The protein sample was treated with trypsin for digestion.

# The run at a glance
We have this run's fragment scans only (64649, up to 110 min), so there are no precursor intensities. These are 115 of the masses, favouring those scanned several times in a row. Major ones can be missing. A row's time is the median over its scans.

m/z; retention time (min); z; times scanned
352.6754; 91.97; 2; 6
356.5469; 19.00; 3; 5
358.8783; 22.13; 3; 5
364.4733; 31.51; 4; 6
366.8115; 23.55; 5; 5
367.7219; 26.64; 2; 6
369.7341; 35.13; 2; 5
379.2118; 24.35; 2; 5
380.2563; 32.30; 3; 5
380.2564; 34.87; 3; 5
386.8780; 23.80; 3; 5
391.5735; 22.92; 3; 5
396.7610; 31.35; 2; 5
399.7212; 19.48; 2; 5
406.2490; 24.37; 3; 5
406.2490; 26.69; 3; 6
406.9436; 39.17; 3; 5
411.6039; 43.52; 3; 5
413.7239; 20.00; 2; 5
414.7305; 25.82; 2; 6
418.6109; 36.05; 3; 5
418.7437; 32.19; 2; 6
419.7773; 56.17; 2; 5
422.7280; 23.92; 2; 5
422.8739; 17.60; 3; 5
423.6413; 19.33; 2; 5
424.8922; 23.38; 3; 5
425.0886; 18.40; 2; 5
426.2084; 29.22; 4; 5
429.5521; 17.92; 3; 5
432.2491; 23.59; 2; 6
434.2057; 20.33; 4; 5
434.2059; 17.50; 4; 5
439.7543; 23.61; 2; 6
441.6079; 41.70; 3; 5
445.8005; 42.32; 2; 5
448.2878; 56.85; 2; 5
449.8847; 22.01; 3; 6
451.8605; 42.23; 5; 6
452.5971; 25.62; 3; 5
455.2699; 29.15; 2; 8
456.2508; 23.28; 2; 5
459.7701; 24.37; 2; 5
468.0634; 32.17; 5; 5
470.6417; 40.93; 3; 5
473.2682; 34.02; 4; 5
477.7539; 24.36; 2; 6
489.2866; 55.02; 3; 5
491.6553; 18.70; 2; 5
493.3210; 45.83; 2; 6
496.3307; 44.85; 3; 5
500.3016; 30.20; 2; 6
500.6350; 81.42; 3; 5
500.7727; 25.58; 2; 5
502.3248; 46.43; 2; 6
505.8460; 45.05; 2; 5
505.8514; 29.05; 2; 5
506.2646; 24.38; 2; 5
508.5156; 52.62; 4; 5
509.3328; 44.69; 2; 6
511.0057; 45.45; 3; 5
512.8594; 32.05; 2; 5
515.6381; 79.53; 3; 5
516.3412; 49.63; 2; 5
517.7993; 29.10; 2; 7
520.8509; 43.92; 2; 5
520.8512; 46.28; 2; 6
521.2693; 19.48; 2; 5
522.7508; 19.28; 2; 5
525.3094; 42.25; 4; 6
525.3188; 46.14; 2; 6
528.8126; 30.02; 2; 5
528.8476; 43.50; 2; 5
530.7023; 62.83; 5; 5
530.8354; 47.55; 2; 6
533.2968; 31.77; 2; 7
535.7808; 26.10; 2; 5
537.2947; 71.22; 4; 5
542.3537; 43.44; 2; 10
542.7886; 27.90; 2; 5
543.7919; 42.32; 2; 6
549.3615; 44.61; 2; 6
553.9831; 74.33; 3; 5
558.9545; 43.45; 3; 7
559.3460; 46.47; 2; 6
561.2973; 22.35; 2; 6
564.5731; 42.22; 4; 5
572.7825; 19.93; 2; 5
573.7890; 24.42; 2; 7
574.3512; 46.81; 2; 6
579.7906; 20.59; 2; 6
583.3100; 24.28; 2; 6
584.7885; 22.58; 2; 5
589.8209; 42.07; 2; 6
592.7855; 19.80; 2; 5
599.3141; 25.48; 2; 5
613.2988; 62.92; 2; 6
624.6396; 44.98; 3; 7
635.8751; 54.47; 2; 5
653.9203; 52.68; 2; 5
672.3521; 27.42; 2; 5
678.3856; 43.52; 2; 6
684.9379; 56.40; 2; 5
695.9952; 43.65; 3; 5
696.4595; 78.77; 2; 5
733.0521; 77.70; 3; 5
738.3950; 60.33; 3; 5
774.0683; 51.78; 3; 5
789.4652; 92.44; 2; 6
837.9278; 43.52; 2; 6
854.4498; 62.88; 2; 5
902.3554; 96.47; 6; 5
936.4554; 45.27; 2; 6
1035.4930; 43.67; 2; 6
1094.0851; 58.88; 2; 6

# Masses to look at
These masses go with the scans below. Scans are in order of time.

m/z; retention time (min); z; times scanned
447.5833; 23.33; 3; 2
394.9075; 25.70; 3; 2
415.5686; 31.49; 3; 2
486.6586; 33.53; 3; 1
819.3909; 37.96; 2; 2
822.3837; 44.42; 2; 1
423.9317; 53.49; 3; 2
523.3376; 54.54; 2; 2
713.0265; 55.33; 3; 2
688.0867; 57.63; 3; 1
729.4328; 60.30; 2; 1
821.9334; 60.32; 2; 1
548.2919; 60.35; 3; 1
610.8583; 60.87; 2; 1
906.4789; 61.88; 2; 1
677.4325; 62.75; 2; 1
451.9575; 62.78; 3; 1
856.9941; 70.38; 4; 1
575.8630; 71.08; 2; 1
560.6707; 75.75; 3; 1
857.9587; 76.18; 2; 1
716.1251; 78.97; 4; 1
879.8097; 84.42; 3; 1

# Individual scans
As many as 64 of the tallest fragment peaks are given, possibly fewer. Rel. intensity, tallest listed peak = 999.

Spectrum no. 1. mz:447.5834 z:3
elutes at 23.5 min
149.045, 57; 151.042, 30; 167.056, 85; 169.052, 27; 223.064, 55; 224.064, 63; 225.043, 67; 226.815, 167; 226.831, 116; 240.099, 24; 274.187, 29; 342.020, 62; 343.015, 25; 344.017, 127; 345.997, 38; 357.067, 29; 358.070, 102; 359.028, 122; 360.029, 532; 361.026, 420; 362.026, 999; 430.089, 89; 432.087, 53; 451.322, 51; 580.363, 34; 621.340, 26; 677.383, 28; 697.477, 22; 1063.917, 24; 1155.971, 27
Fragment assignments: no assignments
Candidate: no reliable match

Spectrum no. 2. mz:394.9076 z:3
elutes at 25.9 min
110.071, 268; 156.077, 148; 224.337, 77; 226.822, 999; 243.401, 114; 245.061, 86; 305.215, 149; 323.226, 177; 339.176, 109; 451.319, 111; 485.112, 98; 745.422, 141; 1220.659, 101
Fragment assignments: no assignments
Candidate: unknown

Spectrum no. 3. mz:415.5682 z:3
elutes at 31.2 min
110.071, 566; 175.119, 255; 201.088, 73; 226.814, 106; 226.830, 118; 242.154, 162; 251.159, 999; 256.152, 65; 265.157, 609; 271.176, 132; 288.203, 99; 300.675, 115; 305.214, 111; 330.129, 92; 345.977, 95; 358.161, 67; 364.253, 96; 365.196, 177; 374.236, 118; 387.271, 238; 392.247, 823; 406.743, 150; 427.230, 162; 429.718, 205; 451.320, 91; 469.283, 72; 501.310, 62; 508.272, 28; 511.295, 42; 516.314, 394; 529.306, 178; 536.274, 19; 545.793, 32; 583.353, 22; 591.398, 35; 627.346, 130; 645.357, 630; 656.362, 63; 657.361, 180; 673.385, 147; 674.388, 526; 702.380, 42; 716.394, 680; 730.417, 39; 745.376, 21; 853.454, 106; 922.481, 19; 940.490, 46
Fragment assignments:
- 110.071: imm. H
- 175.119: y1
- 201.088: int. AE
- 256.152: b2-H2O++
- 265.157: b2++
- 271.176: y2-NH3
- 288.203: y2
- 300.675: b3++
- 305.214: whole tag
- 330.129: int. AEE
- 358.161: int. EEV
- 364.253: a1
- 365.196: b4++
- 387.271: y3
- 392.247: b1
- 427.230: y7++
- 429.718: b5++
- 501.310: a2
- 511.295: b2-H2O
- 516.314: y4
- 529.306: b2
- 627.346: y5-H2O
- 645.357: y5
- 716.394: y6
- 853.454: y7
Candidate: [TMTpro]-SHAEEVIR, secure, 99%

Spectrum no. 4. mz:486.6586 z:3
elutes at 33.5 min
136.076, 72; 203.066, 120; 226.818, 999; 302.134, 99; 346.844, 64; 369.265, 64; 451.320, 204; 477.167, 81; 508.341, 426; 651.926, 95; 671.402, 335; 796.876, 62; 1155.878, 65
Fragment assignments: no assignments
Candidate: unknown

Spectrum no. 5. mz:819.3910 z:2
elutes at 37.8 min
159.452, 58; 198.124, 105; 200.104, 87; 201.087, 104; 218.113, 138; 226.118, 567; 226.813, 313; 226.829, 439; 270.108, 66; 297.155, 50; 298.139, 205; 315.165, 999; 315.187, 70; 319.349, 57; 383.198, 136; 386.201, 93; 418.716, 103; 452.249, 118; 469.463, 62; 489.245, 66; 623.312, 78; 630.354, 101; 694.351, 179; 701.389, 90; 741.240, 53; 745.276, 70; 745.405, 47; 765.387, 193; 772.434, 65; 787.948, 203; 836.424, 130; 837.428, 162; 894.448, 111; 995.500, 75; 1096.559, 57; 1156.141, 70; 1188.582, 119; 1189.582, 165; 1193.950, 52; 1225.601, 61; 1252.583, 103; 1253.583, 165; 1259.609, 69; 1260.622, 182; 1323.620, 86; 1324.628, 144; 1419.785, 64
Fragment assignments:
- 200.104: y2-H2O
- 201.087: y2-NH3
- 218.113: y2
- 297.155: y3-H2O
- 298.139: y3-NH3
- 315.165: y3
- 386.201: y4
- 452.249: b1
- 623.312: b4
- 630.354: b5-CH4SO
- 694.351: b5
- 701.389: b6-CH4SO
- 765.387: b6
- 836.424: b7
- 1188.582: b11-CH4SO
- 1189.582: b11-CH4SO isotope
- 1252.583: b11
- 1259.609: b12-CH4SO
- 1323.620: b12
Candidate: [TMTpro]-M[Oxidation]GGGAAAGTEEAPQA, secure, 99%

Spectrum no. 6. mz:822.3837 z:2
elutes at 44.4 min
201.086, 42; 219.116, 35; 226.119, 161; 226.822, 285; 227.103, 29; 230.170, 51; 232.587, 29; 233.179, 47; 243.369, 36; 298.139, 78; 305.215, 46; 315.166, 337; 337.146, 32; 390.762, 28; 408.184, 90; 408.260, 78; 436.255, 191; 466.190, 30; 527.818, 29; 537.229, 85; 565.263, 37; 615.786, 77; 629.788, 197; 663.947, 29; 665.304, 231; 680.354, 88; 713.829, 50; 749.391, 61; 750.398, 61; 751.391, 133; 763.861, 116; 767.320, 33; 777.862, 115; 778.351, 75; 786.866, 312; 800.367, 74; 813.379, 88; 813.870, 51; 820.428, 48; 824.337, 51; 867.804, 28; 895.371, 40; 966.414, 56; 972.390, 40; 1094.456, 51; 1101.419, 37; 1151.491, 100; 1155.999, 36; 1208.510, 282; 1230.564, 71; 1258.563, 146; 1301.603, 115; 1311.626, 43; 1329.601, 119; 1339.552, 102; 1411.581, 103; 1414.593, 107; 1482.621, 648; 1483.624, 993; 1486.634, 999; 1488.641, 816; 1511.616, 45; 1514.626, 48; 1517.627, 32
Relative to scan 5, this peptide measures about 5.99 Da heavier. Recurring here: scan 5's y3. Shifted by that mass: scan 5's b11 to 1258.563, b12 to 1329.601.
Fragment assignments:
- 201.086: y2-NH3
- 298.139: y3-NH3
- 305.215: whole tag
- 315.166: y3
- 408.260: a1
- 436.255: b1
- 537.229: y5
- 749.391: b6
- 767.320: y7
- 813.379: p-H2O++
- 813.870: p-NH3++
- 820.428: b7
- 824.337: y8
- 895.371: y9
- 966.414: y10
- 1151.491: y13
- 1208.510: y14
- 1230.564: a11
- 1258.563: b11
- 1301.603: a12
- 1329.601: b12
Candidate: [TMTpro]-MGGGAAAGTEEAPQA, carrying a sodium ion in place of a proton (+21.982 Da) at an undetermined site, probable, 90%

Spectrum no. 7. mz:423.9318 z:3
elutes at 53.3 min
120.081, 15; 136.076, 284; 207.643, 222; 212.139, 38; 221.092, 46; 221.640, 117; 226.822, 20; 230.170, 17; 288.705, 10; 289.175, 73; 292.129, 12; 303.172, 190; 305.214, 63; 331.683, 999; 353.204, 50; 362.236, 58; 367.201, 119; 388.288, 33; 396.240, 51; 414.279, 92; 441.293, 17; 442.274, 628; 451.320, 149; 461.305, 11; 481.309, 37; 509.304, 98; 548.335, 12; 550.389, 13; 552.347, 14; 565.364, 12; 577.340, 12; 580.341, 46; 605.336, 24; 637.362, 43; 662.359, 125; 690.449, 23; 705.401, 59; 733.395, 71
Fragment assignments: no assignments
Candidate: no confident match

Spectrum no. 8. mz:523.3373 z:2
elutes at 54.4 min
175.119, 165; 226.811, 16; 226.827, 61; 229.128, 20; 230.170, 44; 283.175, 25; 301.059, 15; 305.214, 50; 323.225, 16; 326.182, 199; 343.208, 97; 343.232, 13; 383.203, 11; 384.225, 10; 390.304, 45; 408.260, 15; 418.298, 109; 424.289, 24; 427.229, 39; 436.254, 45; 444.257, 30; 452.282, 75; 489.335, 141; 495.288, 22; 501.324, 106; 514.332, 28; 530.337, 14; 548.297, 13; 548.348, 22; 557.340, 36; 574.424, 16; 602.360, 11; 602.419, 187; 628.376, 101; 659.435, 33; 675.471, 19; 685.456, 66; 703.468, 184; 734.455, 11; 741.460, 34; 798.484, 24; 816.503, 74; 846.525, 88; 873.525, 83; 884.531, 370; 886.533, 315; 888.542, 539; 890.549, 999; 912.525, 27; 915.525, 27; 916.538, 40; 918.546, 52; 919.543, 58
Fragment assignments:
- 175.119: y1
- 229.128: y2-NH3
- 305.214: whole tag
- 326.182: y3-NH3
- 343.208: y3
- 390.304: a1
- 418.298: b1
- 427.229: y4-NH3
- 444.257: y4
- 489.335: b2
- 514.332: p-H2O++
- 557.340: y5
- 574.424: a3
- 602.419: b3
- 628.376: y6
- 675.471: a4
- 685.456: b4-H2O
- 703.468: b4
Candidate: [TMTpro]-LALTPAR, secure, 99%

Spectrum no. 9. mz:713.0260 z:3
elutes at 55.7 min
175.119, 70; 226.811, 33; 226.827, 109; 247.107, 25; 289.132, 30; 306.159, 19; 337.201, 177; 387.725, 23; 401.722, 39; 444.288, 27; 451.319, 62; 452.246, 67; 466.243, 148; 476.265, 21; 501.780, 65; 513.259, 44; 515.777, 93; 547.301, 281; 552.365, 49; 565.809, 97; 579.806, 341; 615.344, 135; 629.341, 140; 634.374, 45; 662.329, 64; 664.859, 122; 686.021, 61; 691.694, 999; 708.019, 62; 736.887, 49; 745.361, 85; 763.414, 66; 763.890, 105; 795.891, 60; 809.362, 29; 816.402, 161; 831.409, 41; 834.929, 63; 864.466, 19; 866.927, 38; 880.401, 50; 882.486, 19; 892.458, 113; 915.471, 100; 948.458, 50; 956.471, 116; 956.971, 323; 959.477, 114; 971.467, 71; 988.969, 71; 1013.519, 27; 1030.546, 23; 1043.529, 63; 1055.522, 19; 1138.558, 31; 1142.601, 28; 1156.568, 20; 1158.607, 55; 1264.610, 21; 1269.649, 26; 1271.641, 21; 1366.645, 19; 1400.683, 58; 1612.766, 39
Fragment assignments:
- 175.119: y1
- 289.132: y2-NH3
- 306.159: y2
- 337.201: b3++
- 401.722: b4++
- 466.243: b5++
- 476.265: y4
- 515.777: b6++
- 547.301: y5
- 579.806: b7++
- 629.341: b8++
- 662.329: y6
- 664.859: b9++
- 691.694: p-CH4SO+++
- 745.361: y7-CH4SO
- 795.891: b11++
- 809.362: y7
- 816.402: y8-CH4SO
- 831.409: b12++
- 866.927: b13++
- 880.401: y8
- 915.471: y9-CH4SO
- 1013.519: b6-NH3
- 1030.546: b6
- 1043.529: y10-CH4SO
- 1142.601: y11-CH4SO
- 1158.607: b7
- 1271.641: y12-CH4SO
- 1400.683: y13-CH4SO
- 1612.766: y15-CH4SO
Candidate: [TMTpro]-RPDEEVQVAM[Oxidation]DAAVMR, secure, 99%
Further peaks fit a co-eluting peptide: [TMTpro]-TEVEEYTVDNTTK[TMTpro] [z=3] - y1 451.319, y2 552.365, b3 634.374, b4 763.414, y5 882.486, b5 892.458, b6 1055.522, b7 1156.568

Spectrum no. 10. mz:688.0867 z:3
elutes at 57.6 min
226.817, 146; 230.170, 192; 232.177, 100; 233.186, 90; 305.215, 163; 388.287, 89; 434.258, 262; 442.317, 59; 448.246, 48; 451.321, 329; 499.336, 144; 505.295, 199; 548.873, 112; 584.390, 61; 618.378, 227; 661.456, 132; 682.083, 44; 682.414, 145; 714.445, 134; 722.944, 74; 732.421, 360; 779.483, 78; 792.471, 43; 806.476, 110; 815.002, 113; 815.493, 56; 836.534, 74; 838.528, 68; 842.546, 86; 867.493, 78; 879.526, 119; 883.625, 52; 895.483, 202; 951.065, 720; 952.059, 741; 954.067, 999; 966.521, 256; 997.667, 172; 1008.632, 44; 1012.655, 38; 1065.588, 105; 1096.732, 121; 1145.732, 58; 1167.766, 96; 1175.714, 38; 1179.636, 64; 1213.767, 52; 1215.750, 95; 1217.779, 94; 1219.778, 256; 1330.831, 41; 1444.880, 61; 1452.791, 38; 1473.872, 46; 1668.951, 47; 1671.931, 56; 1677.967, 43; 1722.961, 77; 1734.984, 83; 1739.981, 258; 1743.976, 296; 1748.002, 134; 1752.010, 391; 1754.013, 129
Fragment assignments:
- 305.215: whole tag
- 434.258: b1
- 442.317: y2++
- 451.321: y1
- 499.336: y3++
- 505.295: b2
- 548.873: y4++
- 584.390: y5++
- 618.378: b3
- 682.083: p-H2O+++
- 682.414: p-NH3+++
- 722.944: y7++
- 732.421: b4
- 779.483: y8++
- 806.476: b9++
- 815.002: y9++
- 867.493: a5
- 883.625: y2
- 895.483: b5
- 966.521: b6
- 997.667: y3
- 1065.588: b7
- 1096.732: y4
- 1167.766: y5
- 1179.636: b8
- 1330.831: y6
- 1444.880: y7
Candidate: [TMTpro]-EALNYAVNK[TMTpro]K[TMTpro], secure, 99%

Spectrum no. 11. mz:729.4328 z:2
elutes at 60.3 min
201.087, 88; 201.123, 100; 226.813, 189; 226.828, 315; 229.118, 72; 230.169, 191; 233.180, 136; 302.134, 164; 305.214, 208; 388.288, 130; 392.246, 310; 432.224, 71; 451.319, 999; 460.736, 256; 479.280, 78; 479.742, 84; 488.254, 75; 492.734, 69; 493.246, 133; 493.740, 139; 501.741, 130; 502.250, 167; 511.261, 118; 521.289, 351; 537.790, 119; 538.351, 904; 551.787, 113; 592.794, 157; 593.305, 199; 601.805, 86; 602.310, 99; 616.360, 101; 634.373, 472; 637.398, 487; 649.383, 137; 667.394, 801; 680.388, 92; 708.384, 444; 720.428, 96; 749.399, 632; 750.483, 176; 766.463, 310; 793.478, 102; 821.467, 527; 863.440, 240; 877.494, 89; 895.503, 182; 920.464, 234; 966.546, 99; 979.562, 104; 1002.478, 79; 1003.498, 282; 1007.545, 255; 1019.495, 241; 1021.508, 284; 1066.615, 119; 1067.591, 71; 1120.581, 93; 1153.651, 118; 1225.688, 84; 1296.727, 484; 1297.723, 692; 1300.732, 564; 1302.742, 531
Fragment assignments:
- 305.214: whole tag
- 392.246: b1
- 451.319: y1
- 479.280: b2
- 637.398: y2
- 680.388: a4
- 708.384: b4
- 720.428: p-H2O++
- 750.483: y3
- 793.478: a5
- 821.467: b5
- 1007.545: b6
- 1066.615: y6
Candidate: [TMTpro]-SSTQLWK[TMTpro], secure, 98%
Further peaks fit a co-eluting peptide: [TMTpro]-SELDNGTVTAEVESK[TMTpro] [z=3] - b2 521.289, y2 538.351, b3 634.373, y3 667.394, b4 749.399, y4 766.463, b5 863.440, y5 895.503, b6 920.464, y6 966.546, b7 1021.508, y7 1067.591, b8 1120.581

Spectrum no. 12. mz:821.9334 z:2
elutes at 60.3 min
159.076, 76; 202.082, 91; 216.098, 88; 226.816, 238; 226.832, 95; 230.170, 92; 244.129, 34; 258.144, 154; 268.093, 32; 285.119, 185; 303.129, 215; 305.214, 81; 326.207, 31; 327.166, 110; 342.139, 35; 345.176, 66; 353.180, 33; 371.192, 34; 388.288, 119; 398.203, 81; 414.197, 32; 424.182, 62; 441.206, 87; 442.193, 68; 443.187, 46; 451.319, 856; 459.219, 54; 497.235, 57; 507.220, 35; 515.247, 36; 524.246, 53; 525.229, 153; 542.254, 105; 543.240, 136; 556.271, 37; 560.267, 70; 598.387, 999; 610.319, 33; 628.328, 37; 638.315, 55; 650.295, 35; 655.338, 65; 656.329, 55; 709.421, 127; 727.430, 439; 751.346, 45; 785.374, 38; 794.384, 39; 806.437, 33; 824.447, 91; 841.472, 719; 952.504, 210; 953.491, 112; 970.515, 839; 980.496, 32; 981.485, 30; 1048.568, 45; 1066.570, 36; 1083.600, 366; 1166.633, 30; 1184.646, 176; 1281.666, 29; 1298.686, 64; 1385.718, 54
Fragment assignments:
- 159.076: b2
- 202.082: int. SN
- 216.098: int. NT
- 244.129: int. GVS
- 258.144: b3
- 285.119: int. SNT-H2O
- 303.129: int. SNT
- 305.214: whole tag
- 327.166: b4-H2O
- 345.176: b4
- 441.206: b5-H2O
- 442.193: b5-NH3
- 451.319: y1
- 459.219: b5
- 542.254: b6-H2O
- 543.240: b6-NH3
- 560.267: b6
- 598.387: y2
- 655.338: b7-H2O
- 656.329: b7-NH3
- 709.421: y3-H2O
- 727.430: y3
- 785.374: b8-NH3
- 824.447: y4-NH3
- 841.472: y4
- 952.504: y5-H2O
- 953.491: y5-NH3
- 970.515: y5
- 1066.570: y6-NH3
- 1083.600: y6
- 1166.633: y7-H2O
- 1184.646: y7
- 1281.666: y8-NH3
- 1298.686: y8
- 1385.718: y9
Candidate: TGVSNTLENEFK[TMTpro], secure, 99%

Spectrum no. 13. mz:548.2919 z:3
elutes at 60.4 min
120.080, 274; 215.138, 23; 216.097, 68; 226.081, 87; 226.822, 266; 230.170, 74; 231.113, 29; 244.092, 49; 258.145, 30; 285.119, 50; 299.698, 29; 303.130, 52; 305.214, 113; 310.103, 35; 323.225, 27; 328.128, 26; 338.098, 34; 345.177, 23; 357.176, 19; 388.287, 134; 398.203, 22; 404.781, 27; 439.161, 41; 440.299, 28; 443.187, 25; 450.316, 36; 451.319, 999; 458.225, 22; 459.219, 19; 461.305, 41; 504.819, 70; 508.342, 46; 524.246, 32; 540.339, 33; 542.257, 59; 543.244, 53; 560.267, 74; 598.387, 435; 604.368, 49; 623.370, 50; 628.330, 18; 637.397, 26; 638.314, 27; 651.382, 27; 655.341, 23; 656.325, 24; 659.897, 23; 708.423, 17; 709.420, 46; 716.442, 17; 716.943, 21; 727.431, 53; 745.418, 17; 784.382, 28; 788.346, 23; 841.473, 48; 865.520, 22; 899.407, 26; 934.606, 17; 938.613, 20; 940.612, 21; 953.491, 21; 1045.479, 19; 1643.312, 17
The same neutral mass as scan 12, at another charge and at about the same time. Shared peaks include that scan's b3, b4, b5, b6, y1, y2, y3 and y4.
Fragment assignments:
- 120.080: imm. F
- 215.138: int. TL
- 216.097: int. NT
- 226.081: int. EN-H2O
- 244.092: int. EN
- 258.145: b3
- 285.119: int. SNT-H2O
- 299.698: y2++
- 303.130: int. SNT
- 305.214: whole tag
- 345.177: b4
- 357.176: int. LEN
- 451.319: y1
- 458.225: int. NTLE
- 459.219: b5
- 542.257: b6-H2O
- 543.244: b6-NH3
- 560.267: b6
- 598.387: y2
- 655.341: b7-H2O
- 656.325: b7-NH3
- 709.420: y3-H2O
- 727.431: y3
- 784.382: b8-H2O
- 841.473: y4
- 899.407: b9-NH3
- 953.491: y5-NH3
- 1045.479: b10
Candidate: TGVSNTLENEFK[TMTpro], secure, 99%

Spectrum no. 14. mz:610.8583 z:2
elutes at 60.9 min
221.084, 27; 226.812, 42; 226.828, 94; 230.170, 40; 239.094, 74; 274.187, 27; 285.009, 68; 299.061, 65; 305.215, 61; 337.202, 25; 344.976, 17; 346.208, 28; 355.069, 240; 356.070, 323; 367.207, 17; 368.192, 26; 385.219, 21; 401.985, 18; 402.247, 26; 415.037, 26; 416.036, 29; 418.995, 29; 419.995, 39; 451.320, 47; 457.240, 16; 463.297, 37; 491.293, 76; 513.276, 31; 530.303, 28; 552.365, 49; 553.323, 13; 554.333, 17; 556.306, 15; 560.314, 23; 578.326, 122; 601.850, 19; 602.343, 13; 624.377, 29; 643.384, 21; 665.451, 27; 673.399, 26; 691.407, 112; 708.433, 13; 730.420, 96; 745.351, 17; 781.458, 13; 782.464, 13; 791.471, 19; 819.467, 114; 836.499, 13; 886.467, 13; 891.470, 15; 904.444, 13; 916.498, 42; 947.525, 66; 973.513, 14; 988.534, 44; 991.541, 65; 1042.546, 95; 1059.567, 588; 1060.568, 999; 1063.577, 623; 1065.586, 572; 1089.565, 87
Fragment assignments:
- 274.187: y2
- 305.215: whole tag
- 385.219: y3-NH3
- 402.247: y3
- 463.297: a1
- 491.293: b1
- 513.276: y4-NH3
- 530.303: y4
- 560.314: b2-H2O
- 578.326: b2
- 601.850: p-H2O++
- 602.343: p-NH3++
- 643.384: y5
- 673.399: b3-H2O
- 691.407: b3
- 730.420: y6
- 791.471: a4
- 819.467: b4
- 947.525: b5
Candidate: [TMTpro]-WSLQQVR, secure, 99%

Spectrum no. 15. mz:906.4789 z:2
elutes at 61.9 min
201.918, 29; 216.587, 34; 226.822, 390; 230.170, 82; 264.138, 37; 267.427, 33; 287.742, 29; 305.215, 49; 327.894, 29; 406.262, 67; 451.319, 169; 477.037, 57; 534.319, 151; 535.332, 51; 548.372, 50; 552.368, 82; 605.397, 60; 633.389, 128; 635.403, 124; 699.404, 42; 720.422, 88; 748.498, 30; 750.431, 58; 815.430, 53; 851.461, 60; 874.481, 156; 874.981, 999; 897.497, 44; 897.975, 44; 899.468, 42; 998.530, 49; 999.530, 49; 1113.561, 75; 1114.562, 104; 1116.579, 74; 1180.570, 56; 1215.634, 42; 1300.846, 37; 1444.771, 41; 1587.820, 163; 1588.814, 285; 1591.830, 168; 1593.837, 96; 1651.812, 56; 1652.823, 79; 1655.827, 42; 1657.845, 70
Fragment assignments:
- 305.215: whole tag
- 406.262: b1
- 451.319: y1
- 534.319: b2
- 552.368: y2
- 605.397: a3
- 633.389: b3
- 635.403: y3-CH4SO
- 699.404: y3
- 720.422: b4
- 750.431: y4-CH4SO
- 851.461: b5
- 874.481: p-CH4SO++
- 897.497: y5-CH4SO
- 897.975: p-NH3++
- 998.530: b6
- 999.530: b6 isotope
- 1113.561: b7
Candidate: [TMTpro]-TQVSMFDM[Oxidation]TK[TMTpro], secure, 99%

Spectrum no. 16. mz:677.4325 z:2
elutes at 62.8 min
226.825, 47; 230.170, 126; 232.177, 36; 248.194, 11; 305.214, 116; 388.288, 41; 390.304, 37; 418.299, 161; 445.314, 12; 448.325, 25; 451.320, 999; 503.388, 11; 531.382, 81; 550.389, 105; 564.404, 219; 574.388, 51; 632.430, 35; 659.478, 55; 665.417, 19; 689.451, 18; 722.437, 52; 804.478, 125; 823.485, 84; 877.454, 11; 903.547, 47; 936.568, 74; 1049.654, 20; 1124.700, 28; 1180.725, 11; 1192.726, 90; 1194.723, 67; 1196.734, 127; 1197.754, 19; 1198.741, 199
Fragment assignments:
- 305.214: whole tag
- 390.304: a1
- 418.299: b1
- 451.320: y1
- 503.388: a2
- 531.382: b2
- 550.389: y2
- 632.430: b3
- 665.417: y3
- 689.451: b4
- 722.437: y4
- 804.478: b5
- 823.485: y5
- 903.547: b6
- 936.568: y6
Candidate: [TMTpro]-LITGDVK[TMTpro], secure, 99%

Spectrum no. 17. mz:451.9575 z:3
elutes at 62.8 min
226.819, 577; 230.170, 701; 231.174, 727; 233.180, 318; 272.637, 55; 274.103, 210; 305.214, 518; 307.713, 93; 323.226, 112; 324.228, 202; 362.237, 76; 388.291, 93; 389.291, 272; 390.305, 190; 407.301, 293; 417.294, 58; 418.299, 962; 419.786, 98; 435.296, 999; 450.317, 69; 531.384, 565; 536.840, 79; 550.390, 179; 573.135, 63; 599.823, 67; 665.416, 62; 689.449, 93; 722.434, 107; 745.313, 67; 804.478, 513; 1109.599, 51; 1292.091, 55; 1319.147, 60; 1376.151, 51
The same neutral mass as scan 16, at another charge and at about the same time. Shared peaks include scan 16's b1, b2, b4, b5, y2, y3 and y4.
Fragment assignments:
- 274.103: int. TGD
- 305.214: whole tag
- 390.305: a1
- 418.299: b1
- 531.384: b2
- 550.390: y2
- 665.416: y3
- 689.449: b4
- 722.434: y4
- 804.478: b5
Candidate: [TMTpro]-LITGDVK[TMTpro], secure, 98%

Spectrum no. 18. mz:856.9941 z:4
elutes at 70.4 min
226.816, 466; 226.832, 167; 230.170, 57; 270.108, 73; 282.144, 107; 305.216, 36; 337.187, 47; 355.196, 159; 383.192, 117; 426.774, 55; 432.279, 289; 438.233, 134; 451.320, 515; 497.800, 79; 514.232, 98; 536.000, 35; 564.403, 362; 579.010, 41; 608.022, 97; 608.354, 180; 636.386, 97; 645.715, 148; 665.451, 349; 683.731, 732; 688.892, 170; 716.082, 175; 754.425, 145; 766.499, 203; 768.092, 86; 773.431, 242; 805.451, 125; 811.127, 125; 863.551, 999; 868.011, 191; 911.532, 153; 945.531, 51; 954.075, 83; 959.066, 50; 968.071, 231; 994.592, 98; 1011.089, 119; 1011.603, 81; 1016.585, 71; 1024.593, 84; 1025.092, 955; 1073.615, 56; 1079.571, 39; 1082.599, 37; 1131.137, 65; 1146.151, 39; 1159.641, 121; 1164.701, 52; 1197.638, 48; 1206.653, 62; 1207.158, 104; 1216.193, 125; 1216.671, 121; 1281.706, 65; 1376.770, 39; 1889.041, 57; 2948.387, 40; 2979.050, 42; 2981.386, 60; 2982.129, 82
Fragment assignments:
- 270.108: int. PN[Deamidated]G
- 305.216: whole tag
- 383.192: int. PN[Deamidated]GL
- 426.774: b2++
- 432.279: y5++
- 451.320: y1
- 497.800: y6++
- 514.232: int. PN[Deamidated]GLM
- 536.000: b6+++
- 564.403: y2
- 579.010: b7+++
- 608.022: b8+++
- 608.354: b8+++ isotope
- 645.715: b9+++
- 665.451: y3
- 683.731: b10+++
- 688.892: y10++
- 716.082: b11+++
- 754.425: b12+++
- 766.499: y4
- 773.431: b13+++
- 811.127: b14+++
- 863.551: y5
- 868.011: b7++
- 911.532: b8++
- 959.066: b9-H2O++
- 968.071: b9++
- 994.592: y6
- 1016.585: b10-NH3++
- 1025.092: b10++
- 1073.615: b11++
- 1131.137: b12++
- 1159.641: b13++
- 1164.701: y8
- 1216.193: b14++
- 1281.706: b15++
- 1376.770: y10
Candidate: [TMTpro]-K[TMTpro]DK[TMTpro]YGTESLNPN[Deamidated]GLMPTTLK[TMTpro], secure, 99%

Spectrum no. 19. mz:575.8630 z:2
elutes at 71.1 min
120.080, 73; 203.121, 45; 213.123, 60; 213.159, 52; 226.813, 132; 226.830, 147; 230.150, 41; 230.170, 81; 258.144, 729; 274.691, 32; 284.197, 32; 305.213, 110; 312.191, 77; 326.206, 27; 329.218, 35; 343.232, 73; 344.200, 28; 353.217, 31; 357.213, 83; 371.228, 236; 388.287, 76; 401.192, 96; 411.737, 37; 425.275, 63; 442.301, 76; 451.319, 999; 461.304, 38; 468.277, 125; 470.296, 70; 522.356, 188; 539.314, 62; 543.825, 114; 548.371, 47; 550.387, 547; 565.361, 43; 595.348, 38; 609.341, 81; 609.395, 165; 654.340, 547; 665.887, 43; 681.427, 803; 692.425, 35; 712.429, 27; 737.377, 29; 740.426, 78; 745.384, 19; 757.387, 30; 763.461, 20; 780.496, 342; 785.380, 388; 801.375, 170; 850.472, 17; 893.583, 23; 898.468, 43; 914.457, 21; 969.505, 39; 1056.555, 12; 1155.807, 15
Fragment assignments:
- 213.159: int. LV
- 230.150: a3
- 258.144: b3
- 284.197: int. GLL
- 305.213: whole tag
- 343.232: a4
- 344.200: int. LVM
- 353.217: b4-H2O
- 371.228: b4
- 442.301: a5
- 451.319: y1
- 470.296: b5
- 550.387: y2
- 681.427: y3
- 780.496: y4
- 893.583: y5
Candidate: SGLLVMVK[TMTpro], secure, 99%

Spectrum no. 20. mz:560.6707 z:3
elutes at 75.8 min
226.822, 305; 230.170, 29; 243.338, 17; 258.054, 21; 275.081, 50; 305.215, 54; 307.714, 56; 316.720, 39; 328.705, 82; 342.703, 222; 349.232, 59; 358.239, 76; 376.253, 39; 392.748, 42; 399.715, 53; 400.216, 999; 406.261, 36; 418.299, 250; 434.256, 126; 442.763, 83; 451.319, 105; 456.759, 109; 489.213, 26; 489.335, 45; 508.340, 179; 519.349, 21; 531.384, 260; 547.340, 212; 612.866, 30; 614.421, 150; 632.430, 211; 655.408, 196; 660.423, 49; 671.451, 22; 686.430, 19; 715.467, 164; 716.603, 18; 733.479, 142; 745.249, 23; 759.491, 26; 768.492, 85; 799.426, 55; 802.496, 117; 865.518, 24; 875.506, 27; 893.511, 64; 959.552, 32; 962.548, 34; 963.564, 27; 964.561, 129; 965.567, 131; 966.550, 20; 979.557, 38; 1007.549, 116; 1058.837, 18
Fragment assignments:
- 305.215: whole tag
- 342.703: b3++
- 400.216: b4++
- 406.261: a1
- 434.256: b1
- 451.319: y1
- 456.759: b5++
- 508.340: y2
- 519.349: a2
- 547.340: b2
- 655.408: y3
- 768.492: y4
- 799.426: b4
Candidate: [TMTpro]-EIHDILFGK[TMTpro], secure, 99%

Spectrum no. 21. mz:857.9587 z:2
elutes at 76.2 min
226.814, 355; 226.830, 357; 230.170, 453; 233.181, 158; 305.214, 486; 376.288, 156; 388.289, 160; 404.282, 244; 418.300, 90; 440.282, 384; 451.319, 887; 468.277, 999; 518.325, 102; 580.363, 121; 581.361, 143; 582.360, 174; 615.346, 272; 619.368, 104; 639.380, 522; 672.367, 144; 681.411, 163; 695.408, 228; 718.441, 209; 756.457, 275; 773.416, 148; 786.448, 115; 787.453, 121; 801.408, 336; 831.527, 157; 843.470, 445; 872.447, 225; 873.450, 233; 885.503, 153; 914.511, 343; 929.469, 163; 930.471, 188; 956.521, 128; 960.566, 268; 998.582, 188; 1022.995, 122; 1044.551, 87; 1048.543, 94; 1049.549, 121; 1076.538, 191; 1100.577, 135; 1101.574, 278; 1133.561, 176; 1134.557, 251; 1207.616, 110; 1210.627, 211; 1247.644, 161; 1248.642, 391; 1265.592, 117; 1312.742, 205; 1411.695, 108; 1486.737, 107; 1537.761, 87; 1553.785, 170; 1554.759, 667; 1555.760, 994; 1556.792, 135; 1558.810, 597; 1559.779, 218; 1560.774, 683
Fragment assignments:
- 305.214: whole tag
- 440.282: a1
- 451.319: y1
- 468.277: b1
- 582.360: y2
- 615.346: b2
- 639.380: y3
- 672.367: b3
- 773.416: a4
- 786.448: y4
- 801.408: b4
- 843.470: y5
- 872.447: b5
- 873.450: b5 isotope
- 914.511: y6
- 929.469: b6
- 930.471: b6 isotope
- 1048.543: a7
- 1049.549: a7 isotope
- 1076.538: b7
- 1100.577: y8
- 1133.561: b8
- 1247.644: y9
Candidate: [TMTpro]-YFGEAGFGMK[TMTpro], secure, 99%
Further peaks fit a co-eluting peptide: [TMTpro]-VGGTVLEGFTK[TMTpro] [z=2] - b3 518.325, b5 718.441, y4 756.457, b6 831.527, y5 885.503, b7 960.566, y6 998.582, y10 1312.742

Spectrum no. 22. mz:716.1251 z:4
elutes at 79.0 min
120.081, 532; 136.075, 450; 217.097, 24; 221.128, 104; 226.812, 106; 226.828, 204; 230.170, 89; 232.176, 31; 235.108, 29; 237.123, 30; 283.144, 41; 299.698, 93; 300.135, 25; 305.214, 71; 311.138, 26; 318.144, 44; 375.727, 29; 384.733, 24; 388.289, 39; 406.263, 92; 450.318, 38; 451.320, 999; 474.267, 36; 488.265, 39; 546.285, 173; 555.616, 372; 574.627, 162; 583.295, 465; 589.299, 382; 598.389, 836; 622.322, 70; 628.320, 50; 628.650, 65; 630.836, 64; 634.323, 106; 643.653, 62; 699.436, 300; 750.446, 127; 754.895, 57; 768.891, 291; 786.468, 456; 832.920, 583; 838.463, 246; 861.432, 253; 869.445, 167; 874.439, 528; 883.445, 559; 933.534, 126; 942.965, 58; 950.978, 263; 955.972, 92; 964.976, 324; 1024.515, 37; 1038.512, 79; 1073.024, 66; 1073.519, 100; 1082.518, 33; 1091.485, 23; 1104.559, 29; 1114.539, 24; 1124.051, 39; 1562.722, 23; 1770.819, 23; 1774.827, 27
Fragment assignments:
- 120.081: imm. F
- 136.075: imm. Y
- 217.097: int. FS-H2O
- 235.108: int. FS
- 283.144: int. YF-CO
- 299.698: y2++
- 305.214: whole tag
- 311.138: int. YF
- 384.733: y4-H2O++
- 406.263: b1
- 451.320: y1
- 488.265: b6++
- 555.616: b11+++
- 589.299: b12+++
- 598.389: y2
- 622.322: b8-NH3++
- 630.836: b8++
- 643.653: b13+++
- 699.436: y3
- 768.891: b10++
- 786.468: y4
- 832.920: b11++
- 838.463: b5
- 874.439: b12-H2O++
- 883.445: b12++
- 933.534: y5
- 955.972: b13-H2O++
- 964.976: b13++
- 1038.512: b14++
- 1073.024: b15-H2O++
- 1073.519: b15-NH3++
- 1104.559: b7
Candidate: [TMTpro]-TLFGDHERFEQTYFSTFK[TMTpro], secure, 99%

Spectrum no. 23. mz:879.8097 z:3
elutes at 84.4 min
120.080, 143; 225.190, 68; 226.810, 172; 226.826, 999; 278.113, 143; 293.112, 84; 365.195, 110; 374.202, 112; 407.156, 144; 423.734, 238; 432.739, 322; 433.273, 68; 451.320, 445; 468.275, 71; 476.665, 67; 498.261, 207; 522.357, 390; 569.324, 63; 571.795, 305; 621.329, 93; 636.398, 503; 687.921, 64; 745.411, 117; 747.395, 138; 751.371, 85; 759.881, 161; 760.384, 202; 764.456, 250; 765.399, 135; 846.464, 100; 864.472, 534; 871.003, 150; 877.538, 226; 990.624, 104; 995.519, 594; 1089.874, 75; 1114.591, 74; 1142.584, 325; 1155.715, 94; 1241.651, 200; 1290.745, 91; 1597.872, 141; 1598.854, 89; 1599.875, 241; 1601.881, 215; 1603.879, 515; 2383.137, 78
Fragment assignments:
- 120.080: imm. F
- 278.113: int. NY
- 293.112: int. YE
- 407.156: int. NYE
- 433.273: b1
- 451.320: y1
- 522.357: y2
- 636.398: y3
- 747.395: b5-H2O
- 764.456: y4
- 765.399: b5
- 846.464: b6-H2O
- 864.472: b6
- 877.538: y5
- 990.624: y6
- 995.519: b7
- 1114.591: a8
- 1142.584: b8
- 1241.651: b9
Candidate: [TMTpro]-QGTSSVMFVNYEILQNAK[TMTpro], secure, 99%

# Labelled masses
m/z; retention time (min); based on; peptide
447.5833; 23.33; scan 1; no label
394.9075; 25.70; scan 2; no label
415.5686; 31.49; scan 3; [TMTpro]-SHAEEVIR
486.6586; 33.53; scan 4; no label
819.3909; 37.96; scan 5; [TMTpro]-M[Oxidation]GGGAAAGTEEAPQA
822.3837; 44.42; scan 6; [TMTpro]-MGGGAAAGTEEAPQA and a sodium ion in place of a proton (+21.982 Da), position not fixed by the fragments
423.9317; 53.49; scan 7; no label
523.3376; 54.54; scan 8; [TMTpro]-LALTPAR
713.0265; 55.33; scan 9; [TMTpro]-RPDEEVQVAM[Oxidation]DAAVMR
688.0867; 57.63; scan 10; [TMTpro]-EALNYAVNK[TMTpro]K[TMTpro]
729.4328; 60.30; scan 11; [TMTpro]-SSTQLWK[TMTpro]
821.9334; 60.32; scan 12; TGVSNTLENEFK[TMTpro]
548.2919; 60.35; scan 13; TGVSNTLENEFK[TMTpro]
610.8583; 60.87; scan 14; [TMTpro]-WSLQQVR
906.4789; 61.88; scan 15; [TMTpro]-TQVSMFDM[Oxidation]TK[TMTpro]
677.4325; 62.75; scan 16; [TMTpro]-LITGDVK[TMTpro]
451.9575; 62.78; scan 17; [TMTpro]-LITGDVK[TMTpro]
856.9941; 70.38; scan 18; [TMTpro]-K[TMTpro]DK[TMTpro]YGTESLNPN[Deamidated]GLMPTTLK[TMTpro]
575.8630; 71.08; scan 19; SGLLVMVK[TMTpro]
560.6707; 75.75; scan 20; [TMTpro]-EIHDILFGK[TMTpro]
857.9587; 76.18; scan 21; [TMTpro]-YFGEAGFGMK[TMTpro]
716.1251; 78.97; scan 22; [TMTpro]-TLFGDHERFEQTYFSTFK[TMTpro]
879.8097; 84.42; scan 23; [TMTpro]-QGTSSVMFVNYEILQNAK[TMTpro]